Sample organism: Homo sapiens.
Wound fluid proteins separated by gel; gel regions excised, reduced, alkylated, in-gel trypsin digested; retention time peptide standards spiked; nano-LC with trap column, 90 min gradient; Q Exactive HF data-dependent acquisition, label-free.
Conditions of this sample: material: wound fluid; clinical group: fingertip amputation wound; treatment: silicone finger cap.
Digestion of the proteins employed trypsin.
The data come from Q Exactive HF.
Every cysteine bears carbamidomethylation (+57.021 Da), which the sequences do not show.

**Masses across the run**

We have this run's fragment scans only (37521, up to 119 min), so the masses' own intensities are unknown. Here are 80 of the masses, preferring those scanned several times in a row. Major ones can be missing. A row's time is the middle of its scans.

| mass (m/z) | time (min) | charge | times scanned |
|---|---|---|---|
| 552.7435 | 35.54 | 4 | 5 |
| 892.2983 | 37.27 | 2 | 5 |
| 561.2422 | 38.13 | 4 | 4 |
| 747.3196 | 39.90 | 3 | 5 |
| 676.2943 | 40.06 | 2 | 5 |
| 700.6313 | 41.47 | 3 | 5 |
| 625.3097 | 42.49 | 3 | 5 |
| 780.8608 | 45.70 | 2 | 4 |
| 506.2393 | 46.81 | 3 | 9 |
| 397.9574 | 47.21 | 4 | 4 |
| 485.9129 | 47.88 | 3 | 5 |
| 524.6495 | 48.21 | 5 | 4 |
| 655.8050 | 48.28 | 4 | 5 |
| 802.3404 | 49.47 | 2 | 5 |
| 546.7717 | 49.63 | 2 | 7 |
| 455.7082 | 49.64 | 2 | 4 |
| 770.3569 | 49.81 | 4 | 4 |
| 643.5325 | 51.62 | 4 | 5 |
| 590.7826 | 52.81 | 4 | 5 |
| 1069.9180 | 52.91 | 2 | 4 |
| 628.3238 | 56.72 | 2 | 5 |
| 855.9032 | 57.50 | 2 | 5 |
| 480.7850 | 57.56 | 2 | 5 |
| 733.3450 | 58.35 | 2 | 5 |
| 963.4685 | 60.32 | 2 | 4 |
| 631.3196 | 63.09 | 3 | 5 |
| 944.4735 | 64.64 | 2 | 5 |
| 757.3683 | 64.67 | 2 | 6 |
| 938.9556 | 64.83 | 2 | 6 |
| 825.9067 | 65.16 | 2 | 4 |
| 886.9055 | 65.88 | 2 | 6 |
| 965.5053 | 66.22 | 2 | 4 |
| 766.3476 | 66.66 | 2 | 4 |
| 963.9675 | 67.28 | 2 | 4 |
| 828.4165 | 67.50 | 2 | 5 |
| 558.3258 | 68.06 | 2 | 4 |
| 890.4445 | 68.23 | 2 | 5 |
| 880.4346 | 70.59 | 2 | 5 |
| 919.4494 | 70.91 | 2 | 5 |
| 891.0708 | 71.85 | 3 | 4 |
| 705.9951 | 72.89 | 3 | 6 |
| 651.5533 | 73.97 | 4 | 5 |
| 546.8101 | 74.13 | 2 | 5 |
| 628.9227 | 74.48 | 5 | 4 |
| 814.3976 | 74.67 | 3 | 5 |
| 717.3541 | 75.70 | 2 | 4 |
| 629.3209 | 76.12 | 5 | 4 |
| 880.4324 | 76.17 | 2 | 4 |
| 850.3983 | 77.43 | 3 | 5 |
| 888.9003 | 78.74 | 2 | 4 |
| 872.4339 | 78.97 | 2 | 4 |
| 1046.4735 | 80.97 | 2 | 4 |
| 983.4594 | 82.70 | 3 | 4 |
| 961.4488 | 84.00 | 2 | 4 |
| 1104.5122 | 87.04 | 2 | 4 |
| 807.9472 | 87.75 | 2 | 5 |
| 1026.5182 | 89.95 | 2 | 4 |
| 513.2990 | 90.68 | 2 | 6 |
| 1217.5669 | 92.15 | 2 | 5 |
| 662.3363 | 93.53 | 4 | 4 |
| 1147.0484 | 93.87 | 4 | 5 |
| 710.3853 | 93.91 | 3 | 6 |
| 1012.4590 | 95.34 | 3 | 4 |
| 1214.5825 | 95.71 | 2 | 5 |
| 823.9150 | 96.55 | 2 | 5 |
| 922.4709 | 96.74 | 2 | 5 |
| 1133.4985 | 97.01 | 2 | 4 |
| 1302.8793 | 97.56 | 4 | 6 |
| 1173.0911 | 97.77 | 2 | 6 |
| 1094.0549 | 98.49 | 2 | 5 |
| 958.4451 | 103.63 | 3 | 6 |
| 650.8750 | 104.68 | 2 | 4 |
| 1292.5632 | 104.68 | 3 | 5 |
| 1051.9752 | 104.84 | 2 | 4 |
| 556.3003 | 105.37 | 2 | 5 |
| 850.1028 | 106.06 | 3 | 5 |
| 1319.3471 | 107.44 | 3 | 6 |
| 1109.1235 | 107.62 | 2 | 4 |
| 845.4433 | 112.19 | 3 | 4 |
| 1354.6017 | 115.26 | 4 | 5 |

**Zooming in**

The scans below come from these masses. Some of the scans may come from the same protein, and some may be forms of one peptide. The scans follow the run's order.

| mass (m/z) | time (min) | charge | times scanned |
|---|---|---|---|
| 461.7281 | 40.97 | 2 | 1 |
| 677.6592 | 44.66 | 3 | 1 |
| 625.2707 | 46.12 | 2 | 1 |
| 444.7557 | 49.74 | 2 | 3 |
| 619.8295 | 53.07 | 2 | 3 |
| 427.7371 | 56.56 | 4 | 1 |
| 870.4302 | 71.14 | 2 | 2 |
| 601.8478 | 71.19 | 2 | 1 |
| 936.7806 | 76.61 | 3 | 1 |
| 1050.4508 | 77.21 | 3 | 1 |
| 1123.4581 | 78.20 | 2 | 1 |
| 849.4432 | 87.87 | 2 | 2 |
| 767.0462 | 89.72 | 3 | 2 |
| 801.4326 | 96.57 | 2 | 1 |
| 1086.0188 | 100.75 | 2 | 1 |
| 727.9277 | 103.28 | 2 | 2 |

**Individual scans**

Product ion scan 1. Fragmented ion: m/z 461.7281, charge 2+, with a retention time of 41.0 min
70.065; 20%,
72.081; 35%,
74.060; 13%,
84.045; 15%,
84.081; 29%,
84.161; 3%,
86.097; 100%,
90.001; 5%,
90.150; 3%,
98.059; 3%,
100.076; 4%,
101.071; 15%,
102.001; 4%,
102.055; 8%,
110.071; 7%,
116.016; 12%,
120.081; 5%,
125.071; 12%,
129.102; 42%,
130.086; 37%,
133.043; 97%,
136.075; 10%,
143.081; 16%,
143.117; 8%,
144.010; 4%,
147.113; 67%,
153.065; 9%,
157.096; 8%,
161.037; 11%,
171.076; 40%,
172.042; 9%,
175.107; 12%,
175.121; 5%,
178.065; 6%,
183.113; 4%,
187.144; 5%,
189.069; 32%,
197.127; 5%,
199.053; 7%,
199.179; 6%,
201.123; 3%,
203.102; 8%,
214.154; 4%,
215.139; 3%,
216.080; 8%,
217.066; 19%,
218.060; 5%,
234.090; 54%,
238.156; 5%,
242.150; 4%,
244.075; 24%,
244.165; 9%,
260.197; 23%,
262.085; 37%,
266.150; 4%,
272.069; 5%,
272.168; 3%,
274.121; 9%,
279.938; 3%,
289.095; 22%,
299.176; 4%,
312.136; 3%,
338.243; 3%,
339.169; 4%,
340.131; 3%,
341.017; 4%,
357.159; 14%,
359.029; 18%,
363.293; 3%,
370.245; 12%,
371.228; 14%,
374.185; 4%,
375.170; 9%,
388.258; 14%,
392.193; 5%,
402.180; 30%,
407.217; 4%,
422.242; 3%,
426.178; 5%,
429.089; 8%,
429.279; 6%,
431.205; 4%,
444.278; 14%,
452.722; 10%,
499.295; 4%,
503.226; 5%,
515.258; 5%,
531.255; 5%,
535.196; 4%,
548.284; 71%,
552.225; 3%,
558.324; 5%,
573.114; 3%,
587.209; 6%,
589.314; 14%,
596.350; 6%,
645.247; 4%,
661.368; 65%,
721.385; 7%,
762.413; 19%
Peptide call: CTLCQIK (99%)
Protein: Placenta-specific gene 8 protein (PLAC8, Q9NZF1)
Peaks accounted for:
y1	147.113
y2	260.197
y3	388.258
y4	548.284
y5	661.368
y6	762.413
b2	262.085
b3	375.170
b4	535.196
y1-H2O	129.102
y1-NH3	130.086
y3-H2O	370.245
y3-NH3	371.228
y4-NH3	531.255
b2-H2O	244.075
b3-H2O	357.159
b5-H2O	645.247
a1	133.043
a2	234.090
precursor-H2O 2+	452.722
int TL-CO	187.144
int TL-H2O	197.127
int QI-CO	214.154
int TL	215.139
int QI	242.150
int LC	274.121
int CQ	289.095
int LCQ	402.180
int TLCQ	503.226
T immonium	74.060
Q-NH3 immonium	84.045
K-NH3 immonium	84.081
L/I immonium	86.097
Q immonium	101.071

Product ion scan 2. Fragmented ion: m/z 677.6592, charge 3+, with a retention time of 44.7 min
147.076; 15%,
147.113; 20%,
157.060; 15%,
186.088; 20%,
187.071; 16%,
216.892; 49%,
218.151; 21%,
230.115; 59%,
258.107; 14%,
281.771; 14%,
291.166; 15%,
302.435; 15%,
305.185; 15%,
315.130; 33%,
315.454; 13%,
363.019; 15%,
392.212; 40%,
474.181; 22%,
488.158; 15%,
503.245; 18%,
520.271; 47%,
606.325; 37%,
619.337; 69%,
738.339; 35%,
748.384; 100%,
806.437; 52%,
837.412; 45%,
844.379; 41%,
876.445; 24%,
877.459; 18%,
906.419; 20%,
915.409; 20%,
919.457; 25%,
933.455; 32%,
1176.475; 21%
Peptide call: TQIEHEVSSSGQEVQSSAK (99%)
Protein: Keratin, type I cytoskeletal 9 (KRT9, P35527) (or a close relative)
Peaks accounted for:
y1	147.113
y2	218.151
y3	305.185
y4	392.212
y5	520.271
y6	619.337
y7	748.384
y8	876.445
y9	933.455
b2	230.115
b6	738.339
b7	837.412
y5-NH3	503.245
b8-H2O	906.419
int GQ	186.088
int QE	258.107
int GQE	315.130

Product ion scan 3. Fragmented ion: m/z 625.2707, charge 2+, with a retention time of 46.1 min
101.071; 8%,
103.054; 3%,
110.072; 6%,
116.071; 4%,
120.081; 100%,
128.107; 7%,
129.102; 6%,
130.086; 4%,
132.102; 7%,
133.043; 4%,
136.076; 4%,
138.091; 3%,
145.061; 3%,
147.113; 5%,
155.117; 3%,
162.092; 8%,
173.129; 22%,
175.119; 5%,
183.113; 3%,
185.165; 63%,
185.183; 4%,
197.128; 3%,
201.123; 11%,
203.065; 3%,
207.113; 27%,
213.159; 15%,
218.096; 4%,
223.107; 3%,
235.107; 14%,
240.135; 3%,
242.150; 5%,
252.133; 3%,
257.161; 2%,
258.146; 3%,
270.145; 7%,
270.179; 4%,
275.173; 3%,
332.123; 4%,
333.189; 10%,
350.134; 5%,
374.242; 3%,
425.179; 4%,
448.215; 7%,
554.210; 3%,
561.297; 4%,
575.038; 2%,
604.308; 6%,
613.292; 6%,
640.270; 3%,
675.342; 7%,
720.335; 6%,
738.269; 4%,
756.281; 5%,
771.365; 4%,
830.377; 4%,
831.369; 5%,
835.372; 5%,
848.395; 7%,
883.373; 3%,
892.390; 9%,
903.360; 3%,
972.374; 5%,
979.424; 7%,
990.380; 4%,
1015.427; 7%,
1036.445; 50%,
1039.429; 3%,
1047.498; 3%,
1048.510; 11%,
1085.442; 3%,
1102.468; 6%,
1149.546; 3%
Peptide call: FSDEGTHESQI (98%)
Protein: Apolipoprotein B-100 (APOB, P04114)
Peaks accounted for:
y1	132.102
y5	613.292
y7	771.365
y9	1015.427
y10	1102.468
b2	235.107
b3	350.134
b9	990.380
y2-H2O	242.150
y8-NH3	883.373
y10-NH3	1085.442
b3-H2O	332.123
b9-H2O	972.374
a2	207.113
int EGTH	425.179
Q immonium	101.071
H immonium	110.072
F immonium	120.081

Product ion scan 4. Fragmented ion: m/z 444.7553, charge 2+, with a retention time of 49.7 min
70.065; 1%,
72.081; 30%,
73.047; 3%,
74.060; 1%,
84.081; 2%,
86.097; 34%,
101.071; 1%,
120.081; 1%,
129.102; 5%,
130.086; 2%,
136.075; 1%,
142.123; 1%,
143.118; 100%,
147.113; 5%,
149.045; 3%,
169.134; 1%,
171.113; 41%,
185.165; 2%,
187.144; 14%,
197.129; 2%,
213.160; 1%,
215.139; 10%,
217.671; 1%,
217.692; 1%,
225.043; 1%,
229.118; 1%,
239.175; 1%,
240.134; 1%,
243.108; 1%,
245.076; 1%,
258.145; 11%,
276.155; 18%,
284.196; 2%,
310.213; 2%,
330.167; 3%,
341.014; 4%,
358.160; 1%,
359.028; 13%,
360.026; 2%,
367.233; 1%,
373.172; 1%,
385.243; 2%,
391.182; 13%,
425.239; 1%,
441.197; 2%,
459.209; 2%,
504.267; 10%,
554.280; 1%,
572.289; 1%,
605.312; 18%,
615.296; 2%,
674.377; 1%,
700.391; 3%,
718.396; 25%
Peptide call: AVLTIDEK (99%)
Protein: Alpha-1-antitrypsin (SERPINA1, P01009) (or a close relative)
Peaks accounted for:
y1	147.113
y2	276.155
y3	391.182
y4	504.267
y5	605.312
y6	718.396
b2	171.113
b3	284.196
b4	385.243
y1-H2O	129.102
y1-NH3	130.086
y2-H2O	258.145
y3-H2O	373.172
y6-H2O	700.391
b4-H2O	367.233
a2	143.118
int VL-CO	185.165
int LT-CO	187.144
int LT-H2O	197.129
int VL	213.160
int LT	215.139
int ID	229.118
int DE	245.076
int TID	330.167
int IDE	358.160
int TIDE	459.209
V immonium	72.081
T immonium	74.060
K-NH3 immonium	84.081
L/I immonium	86.097

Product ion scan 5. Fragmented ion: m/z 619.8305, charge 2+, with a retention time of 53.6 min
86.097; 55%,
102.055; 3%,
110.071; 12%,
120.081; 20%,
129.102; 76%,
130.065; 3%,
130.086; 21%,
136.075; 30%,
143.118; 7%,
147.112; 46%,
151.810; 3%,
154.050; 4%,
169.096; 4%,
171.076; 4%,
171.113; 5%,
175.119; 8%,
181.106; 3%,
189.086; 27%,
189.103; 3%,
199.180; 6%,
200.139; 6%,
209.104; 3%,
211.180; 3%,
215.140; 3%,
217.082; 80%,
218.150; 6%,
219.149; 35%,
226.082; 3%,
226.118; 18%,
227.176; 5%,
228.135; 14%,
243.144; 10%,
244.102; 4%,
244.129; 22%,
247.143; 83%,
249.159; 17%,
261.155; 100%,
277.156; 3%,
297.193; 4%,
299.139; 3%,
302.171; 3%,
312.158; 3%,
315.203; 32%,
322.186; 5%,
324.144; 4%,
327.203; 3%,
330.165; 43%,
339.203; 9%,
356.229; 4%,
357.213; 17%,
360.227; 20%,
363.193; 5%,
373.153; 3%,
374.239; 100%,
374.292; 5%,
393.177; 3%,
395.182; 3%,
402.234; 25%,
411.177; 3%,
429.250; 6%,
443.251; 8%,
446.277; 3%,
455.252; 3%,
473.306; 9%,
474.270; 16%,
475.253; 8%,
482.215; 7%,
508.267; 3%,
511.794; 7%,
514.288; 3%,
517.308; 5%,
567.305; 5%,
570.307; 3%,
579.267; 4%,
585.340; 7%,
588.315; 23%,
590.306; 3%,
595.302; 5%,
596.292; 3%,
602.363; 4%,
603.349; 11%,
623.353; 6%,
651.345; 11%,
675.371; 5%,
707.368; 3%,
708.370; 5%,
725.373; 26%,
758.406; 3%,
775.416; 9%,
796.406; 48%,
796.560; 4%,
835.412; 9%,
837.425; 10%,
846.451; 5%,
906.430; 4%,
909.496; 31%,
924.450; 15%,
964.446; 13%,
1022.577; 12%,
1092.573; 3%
Peptide call: SEILAHWSPAK (99%)
Protein: Apolipoprotein B-100 (APOB, P04114)
Peaks accounted for:
y1	147.112
y2	218.150
y3	315.203
y4	402.234
y5	588.315
y6	725.373
y6 2+	363.193
y7	796.406
y8	909.496
y8 2+	455.252
y9	1022.577
y9 2+	511.794
b2	217.082
b3	330.165
b4	443.251
b5	514.288
b6	651.345
b7	837.425
b8	924.450
y1-H2O	129.102
y1-NH3	130.086
y2-H2O	200.139
y3-H2O	297.193
y5-H2O	570.307
y6-H2O	707.368
y10-H2O 2+	567.305
b3-H2O	312.158
a2	189.086
a3	302.171
a6	623.353
int PA	169.096
int IL-CO	199.180
int AH	209.104
int IL	227.176
int LAH	322.186
int HW	324.144
int AHW	395.182
int HWS	411.177
int AHWS	482.215
int LAHW	508.267
L/I immonium	86.097
E immonium	102.055
H immonium	110.071

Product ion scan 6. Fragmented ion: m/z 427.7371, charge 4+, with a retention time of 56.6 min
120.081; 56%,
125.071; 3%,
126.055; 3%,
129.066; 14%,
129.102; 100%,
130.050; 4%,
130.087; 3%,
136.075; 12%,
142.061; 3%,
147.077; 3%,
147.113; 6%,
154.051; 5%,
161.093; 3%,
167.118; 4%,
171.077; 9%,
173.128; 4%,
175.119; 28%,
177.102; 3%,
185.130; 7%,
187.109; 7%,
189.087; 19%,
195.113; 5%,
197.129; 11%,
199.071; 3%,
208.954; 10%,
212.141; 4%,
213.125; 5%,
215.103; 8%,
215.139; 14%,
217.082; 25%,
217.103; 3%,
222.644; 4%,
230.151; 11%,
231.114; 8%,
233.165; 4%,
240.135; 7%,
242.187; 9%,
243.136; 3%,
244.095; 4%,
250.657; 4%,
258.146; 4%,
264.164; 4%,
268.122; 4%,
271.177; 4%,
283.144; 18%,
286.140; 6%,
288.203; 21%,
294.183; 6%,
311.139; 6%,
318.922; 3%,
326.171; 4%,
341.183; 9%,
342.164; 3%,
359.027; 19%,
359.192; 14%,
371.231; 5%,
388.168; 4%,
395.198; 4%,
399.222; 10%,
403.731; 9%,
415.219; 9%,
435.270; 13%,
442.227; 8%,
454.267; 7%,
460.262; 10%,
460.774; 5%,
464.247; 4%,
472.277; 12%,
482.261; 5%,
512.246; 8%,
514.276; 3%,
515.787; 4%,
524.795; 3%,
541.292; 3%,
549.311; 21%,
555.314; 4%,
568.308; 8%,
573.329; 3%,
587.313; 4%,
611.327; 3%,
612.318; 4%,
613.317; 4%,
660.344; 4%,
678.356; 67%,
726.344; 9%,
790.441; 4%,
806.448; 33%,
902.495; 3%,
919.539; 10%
Peptide call: TKELTSELKENFIR (99%)
Protein: Neutrophil gelatinase-associated lipocalin (LCN2, P80188)
Peaks accounted for:
y1	175.119
y2	288.203
y3	435.270
y4	549.311
y5	678.356
y6	806.448
y6 2+	403.731
y7	919.539
y8 2+	524.795
y9 2+	568.308
b2	230.151
b3	359.192
b4	472.277
b5	573.329
b6	660.344
b7 2+	395.198
b8	902.495
b9 2+	515.787
y2-NH3	271.177
b2-H2O	212.141
b2-NH3	213.125
b3-H2O	341.183
b3-NH3	342.164
b4-H2O	454.267
b5-H2O	555.314
int TS-CO	161.093
int TS-H2O	171.077
int TS	189.087
int LT-H2O	197.129
int SE-H2O	199.071
int LT	215.139
int SE	217.082
int KE-H2O	240.135
int LK	242.187
int EL	243.136
int EN	244.095
int KE	258.146
int KEL	371.231
F immonium	120.081

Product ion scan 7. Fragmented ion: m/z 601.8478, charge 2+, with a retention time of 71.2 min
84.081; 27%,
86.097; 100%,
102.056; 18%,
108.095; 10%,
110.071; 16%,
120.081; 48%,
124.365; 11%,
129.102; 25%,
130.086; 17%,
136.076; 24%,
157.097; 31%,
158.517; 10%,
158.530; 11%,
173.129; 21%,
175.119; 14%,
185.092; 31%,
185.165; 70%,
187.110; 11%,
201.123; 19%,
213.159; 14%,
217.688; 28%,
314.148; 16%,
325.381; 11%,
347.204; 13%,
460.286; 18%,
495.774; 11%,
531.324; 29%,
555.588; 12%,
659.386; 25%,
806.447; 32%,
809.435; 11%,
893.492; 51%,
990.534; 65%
Peptide call: VIPSFQALTAR (99%)
Protein: Apolipoprotein B-100 (APOB, P04114)
Peaks accounted for:
y1	175.119
y3	347.204
y4	460.286
y5	531.324
y6	659.386
y7	806.447
y8	893.492
y9	990.534
y9 2+	495.774
b2	213.159
a2	185.165
int PS-CO	157.097
int PS	185.092
L/I immonium	86.097
F immonium	120.081

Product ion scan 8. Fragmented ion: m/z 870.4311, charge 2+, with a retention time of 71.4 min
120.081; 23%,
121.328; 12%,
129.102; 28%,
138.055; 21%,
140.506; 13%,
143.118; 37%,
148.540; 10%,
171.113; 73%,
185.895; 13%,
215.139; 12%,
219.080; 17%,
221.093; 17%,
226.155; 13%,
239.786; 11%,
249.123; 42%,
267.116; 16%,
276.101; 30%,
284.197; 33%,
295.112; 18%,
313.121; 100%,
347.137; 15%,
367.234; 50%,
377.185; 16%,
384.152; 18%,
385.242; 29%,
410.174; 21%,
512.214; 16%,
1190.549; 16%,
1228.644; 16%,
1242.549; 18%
Compared with scan 4, the neutral mass is about 851.35 Da heavier. Recurring here: that scan's b2, b3 and b4. Shifted by that mass: that scan's y3 to 1242.549 (y12 here).
Peptide call: AVLTIDEKGTEAAGAM[Oxidation]F (90%)
Protein: Alpha-1-antitrypsin (SERPINA1, P01009)
Peaks accounted for:
y2	313.121
y3	384.152
y5	512.214
y12	1242.549
b2	171.113
b3	284.197
b4	385.242
b12	1228.644
y2-CH4SO	249.123
y2-H2O	295.112
b4-H2O	367.234
a2	143.118
int LT	215.139
int AM[Oxidation]	219.080
int GAM[Oxidation]	276.101
int AGAM[Oxidation]	347.137
F immonium	120.081

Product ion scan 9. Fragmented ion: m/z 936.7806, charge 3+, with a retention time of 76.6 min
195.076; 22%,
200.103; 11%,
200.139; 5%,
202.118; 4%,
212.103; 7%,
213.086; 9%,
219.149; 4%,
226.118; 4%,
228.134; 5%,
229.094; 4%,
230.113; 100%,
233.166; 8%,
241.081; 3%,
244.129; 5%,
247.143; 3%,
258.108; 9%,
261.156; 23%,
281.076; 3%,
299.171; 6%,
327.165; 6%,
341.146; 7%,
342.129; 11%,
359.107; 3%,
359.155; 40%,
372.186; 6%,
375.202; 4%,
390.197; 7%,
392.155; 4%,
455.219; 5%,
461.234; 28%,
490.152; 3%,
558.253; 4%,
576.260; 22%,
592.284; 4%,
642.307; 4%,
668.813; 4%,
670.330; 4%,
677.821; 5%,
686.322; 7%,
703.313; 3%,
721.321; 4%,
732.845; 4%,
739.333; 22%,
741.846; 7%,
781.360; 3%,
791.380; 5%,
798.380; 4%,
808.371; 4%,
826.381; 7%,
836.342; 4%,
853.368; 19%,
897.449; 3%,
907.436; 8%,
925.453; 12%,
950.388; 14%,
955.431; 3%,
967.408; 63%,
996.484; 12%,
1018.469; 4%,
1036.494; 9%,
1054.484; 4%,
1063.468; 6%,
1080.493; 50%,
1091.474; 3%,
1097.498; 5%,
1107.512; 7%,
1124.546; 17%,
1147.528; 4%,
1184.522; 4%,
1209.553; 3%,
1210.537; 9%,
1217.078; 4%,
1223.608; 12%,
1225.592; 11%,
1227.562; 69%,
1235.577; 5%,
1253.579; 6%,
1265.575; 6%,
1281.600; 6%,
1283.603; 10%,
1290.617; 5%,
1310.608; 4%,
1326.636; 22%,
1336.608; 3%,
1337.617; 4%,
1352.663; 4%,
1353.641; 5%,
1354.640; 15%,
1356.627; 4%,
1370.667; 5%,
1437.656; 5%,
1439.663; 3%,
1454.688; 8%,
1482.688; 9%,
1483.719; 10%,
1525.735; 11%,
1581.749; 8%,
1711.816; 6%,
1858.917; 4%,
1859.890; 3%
Peptide call: TQEPTQQHFSVAQVFLNNYDAENK (99%)
Protein: Myeloblastin (PRTN3, P24158)
Peaks accounted for:
y2	261.156
y3	390.197
y4	461.234
y5	576.260
y6	739.333
y7	853.368
y8	967.408
y9	1080.493
y10	1227.562
y11	1326.636
y12	1454.688
y13	1525.735
y15	1711.816
y16	1858.917
y21 2+	1225.592
b2	230.113
b3	359.155
b9	1097.498
b10	1184.522
b11	1283.603
b11 2+	642.307
b12	1354.640
b12 2+	677.821
b13	1482.688
b13 2+	741.846
b14	1581.749
b14 2+	791.380
y2-NH3	244.129
y3-H2O	372.186
y5-H2O	558.253
y6-H2O	721.321
y7-NH3	836.342
y8-NH3	950.388
y9-NH3	1063.468
y10-H2O	1209.553
y10-NH3	1210.537
y12-NH3	1437.656
y21-NH3 2+	1217.078
y22-NH3 2+	1281.600
b2-H2O	212.103
b2-NH3	213.086
b3-H2O	341.146
b3-NH3	342.129
b11-H2O	1265.575
b12-H2O	1336.608
b12-NH3	1337.617
b12-H2O 2+	668.813
b13-H2O 2+	732.845
a2	202.118
int AQ	200.103
int QV-CO	200.139
int VF-CO	219.149
int QV	228.134
int NN	229.094
int VF	247.143
int QE	258.108
int VAQ	299.171
int PTQ	327.165
int QVF	375.202
int NNY	392.155
int PTQQH	592.284

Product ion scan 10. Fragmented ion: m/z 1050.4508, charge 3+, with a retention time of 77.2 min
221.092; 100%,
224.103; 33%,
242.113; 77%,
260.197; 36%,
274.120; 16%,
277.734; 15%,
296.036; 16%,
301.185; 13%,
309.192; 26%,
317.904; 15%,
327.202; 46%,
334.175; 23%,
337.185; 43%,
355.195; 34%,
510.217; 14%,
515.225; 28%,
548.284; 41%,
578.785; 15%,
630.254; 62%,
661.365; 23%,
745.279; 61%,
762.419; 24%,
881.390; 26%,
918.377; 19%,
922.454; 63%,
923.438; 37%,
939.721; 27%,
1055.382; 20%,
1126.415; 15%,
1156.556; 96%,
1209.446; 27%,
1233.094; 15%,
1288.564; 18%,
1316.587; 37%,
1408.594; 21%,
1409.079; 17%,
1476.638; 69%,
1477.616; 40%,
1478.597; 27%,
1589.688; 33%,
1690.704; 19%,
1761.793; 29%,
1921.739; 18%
Compared with scan 1, this peptide measures about 2226.89 Da heavier. Recurring here: scan 1's y2, y4, y5 and y6.
Peptide call: YGIPGSICDDYM[Oxidation]ATLCCPHCTLCQIK (90%)
Protein: Placenta-specific gene 8 protein (PLAC8, Q9NZF1)
Peaks accounted for:
y2	260.197
y4	548.284
y5	661.365
y6	762.419
y7	922.454
y9	1156.556
y9 2+	578.785
y10	1316.587
y11	1476.638
y12	1589.688
y14	1761.793
y14 2+	881.390
y23 2+	1408.594
b2	221.092
b3	334.175
int PGS-H2O	224.103
int PGS	242.113
int IC	274.120
int IPGS	355.195
int PGSIC	515.225
int PGSICD	630.254

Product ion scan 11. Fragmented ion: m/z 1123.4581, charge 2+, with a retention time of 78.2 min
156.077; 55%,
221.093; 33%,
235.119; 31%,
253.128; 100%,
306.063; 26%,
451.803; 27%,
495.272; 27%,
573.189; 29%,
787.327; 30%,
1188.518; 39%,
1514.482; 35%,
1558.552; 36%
Peptide call: YGIPGSICDDYM[Oxidation]ATLCCPH (80%); YGIP[Oxidation]GSICDDYMATLCCPH (10%)
The fragments leave the site open.
Protein: Placenta-specific gene 8 protein (PLAC8, Q9NZF1)
Peaks accounted for (best match):
y1	156.077
y2	253.128
y4	573.189
y6	787.327
y12	1558.552
b2	221.093
y2-H2O	235.119

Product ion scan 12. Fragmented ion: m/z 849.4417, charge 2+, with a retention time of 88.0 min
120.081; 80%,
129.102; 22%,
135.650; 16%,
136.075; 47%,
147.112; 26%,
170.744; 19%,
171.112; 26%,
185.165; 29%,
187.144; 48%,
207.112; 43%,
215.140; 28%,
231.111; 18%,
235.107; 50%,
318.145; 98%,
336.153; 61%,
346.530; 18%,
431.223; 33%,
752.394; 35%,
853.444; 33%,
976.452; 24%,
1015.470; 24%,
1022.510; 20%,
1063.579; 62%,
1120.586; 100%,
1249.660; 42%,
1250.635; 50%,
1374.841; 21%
Peptide call: SFTIEGPLTSFGLSNK (99%)
Protein: Apolipoprotein B-100 (APOB, P04114)
Peaks accounted for:
y1	147.112
y7	752.394
y8	853.444
y10	1063.579
y11	1120.586
y12	1249.660
b2	235.107
b3	336.153
y1-H2O	129.102
b3-H2O	318.145
b4-H2O	431.223
a2	207.112
int GL	171.112
int TI-CO	187.144
int TI	215.140
F immonium	120.081

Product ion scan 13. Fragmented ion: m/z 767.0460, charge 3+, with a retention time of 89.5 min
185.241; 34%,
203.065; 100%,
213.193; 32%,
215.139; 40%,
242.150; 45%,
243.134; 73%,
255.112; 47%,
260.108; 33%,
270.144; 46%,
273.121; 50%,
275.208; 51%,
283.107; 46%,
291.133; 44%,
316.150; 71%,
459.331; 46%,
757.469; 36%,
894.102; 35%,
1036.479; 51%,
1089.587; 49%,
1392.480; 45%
Peptide call: SDLEMQYETLQEELMALKK (90%)
Protein: Keratin, type I cytoskeletal 9 (KRT9, P35527) (or a close relative)
Peaks accounted for:
y2	275.208
y4	459.331
y9	1089.587
b2	203.065
b3	316.150

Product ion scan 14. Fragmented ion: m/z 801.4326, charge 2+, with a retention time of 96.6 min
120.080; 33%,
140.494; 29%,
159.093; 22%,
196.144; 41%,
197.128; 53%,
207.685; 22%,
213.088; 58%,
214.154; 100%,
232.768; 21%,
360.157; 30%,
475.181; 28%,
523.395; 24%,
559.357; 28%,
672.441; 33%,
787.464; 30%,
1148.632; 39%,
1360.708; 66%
Peptide call: QIPDFDVDLGTILR (90%)
Protein: Apolipoprotein B-100 (APOB, P04114)
Peaks accounted for:
y5	559.357
y6	672.441
y7	787.464
y10	1148.632
y12	1360.708
a2	214.154
int PD	213.088
int PDF	360.157
int PDFD	475.181
F immonium	120.080

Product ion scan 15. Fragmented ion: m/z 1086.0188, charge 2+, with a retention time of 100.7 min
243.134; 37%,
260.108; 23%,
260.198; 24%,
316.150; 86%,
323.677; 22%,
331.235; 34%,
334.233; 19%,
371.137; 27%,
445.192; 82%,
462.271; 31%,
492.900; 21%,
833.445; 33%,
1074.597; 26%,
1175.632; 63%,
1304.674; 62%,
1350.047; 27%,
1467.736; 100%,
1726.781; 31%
Peptide call: SDLEMQYETLQEELMALK (99%)
Protein: Keratin, type I cytoskeletal 9 (KRT9, P35527) (or a close relative)
Peaks accounted for:
y2	260.198
y3	331.235
y4	462.271
y7	833.445
y9	1074.597
y10	1175.632
y11	1304.674
y12	1467.736
b3	316.150
b4	445.192
int LE	243.134
int MQ	260.108

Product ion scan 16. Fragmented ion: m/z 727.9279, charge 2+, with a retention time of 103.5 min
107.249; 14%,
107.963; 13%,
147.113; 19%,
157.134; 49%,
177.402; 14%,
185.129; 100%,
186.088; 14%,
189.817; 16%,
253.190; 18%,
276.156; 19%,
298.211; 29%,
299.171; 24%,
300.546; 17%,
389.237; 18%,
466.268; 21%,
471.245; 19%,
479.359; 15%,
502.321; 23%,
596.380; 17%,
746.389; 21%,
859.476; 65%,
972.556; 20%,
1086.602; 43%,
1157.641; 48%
Peptide call: IAIANIIDEIIEK (99%)
Protein: Apolipoprotein B-100 (APOB, P04114)
Peaks accounted for:
y1	147.113
y2	276.156
y3	389.237
y4	502.321
y6	746.389
y7	859.476
y8	972.556
y9	1086.602
y10	1157.641
b2	185.129
b3	298.211
b6	596.380
b5-NH3	466.268
a2	157.134
int AN	186.088
int IAN	299.171
int IIDE	471.245

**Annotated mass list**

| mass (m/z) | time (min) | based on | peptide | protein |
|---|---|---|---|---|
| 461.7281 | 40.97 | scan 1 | CTLCQIK | PLAC8 |
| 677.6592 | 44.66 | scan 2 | TQIEHEVSSSGQEVQSSAK | KRT9 (or a close relative) |
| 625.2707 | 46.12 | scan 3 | FSDEGTHESQI | APOB |
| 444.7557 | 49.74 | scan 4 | AVLTIDEK | SERPINA1 (or a close relative) |
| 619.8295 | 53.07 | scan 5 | SEILAHWSPAK | APOB |
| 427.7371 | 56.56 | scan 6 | TKELTSELKENFIR | LCN2 |
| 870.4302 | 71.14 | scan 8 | AVLTIDEKGTEAAGAM[Oxidation]F | SERPINA1 |
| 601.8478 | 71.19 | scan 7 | VIPSFQALTAR | APOB |
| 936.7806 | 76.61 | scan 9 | TQEPTQQHFSVAQVFLNNYDAENK | PRTN3 |
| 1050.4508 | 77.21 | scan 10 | YGIPGSICDDYM[Oxidation]ATLCCPHCTLCQIK | PLAC8 |
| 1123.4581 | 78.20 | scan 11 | YGIPGSICDDYM[Oxidation]ATLCCPH (site uncertain) | PLAC8 |
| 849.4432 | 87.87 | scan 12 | SFTIEGPLTSFGLSNK | APOB |
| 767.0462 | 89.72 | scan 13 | SDLEMQYETLQEELMALKK | KRT9 (or a close relative) |
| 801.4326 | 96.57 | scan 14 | QIPDFDVDLGTILR | APOB |
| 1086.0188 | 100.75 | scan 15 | SDLEMQYETLQEELMALK | KRT9 (or a close relative) |
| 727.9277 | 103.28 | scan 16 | IAIANIIDEIIEK | APOB |

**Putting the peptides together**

- Scans 1, 10 and 11: 3 peptides of Placenta-specific gene 8 protein (PLAC8, Q9NZF1). These scans cover residues 78-103 of its 115 residues.
- Scans 2, 13 and 15: 3 peptides of Keratin, type I cytoskeletal 9 (KRT9, P35527). These scans cover residues 272-290 and 350-368 of its 623 residues.
- Scans 3, 5, 7, 12, 14 and 16: 6 peptides of Apolipoprotein B-100 (APOB, P04114). These scans cover residues 1065-1078, 1135-1145, 2196-2208, 2936-2962 and 3876-3886 of its 4563 residues.
- Scans 4 and 8: 2 peptides of Alpha-1-antitrypsin (SERPINA1, P01009). These scans cover residues 360-376 of its 418 residues. 1 of the peptides could also come from a close relative.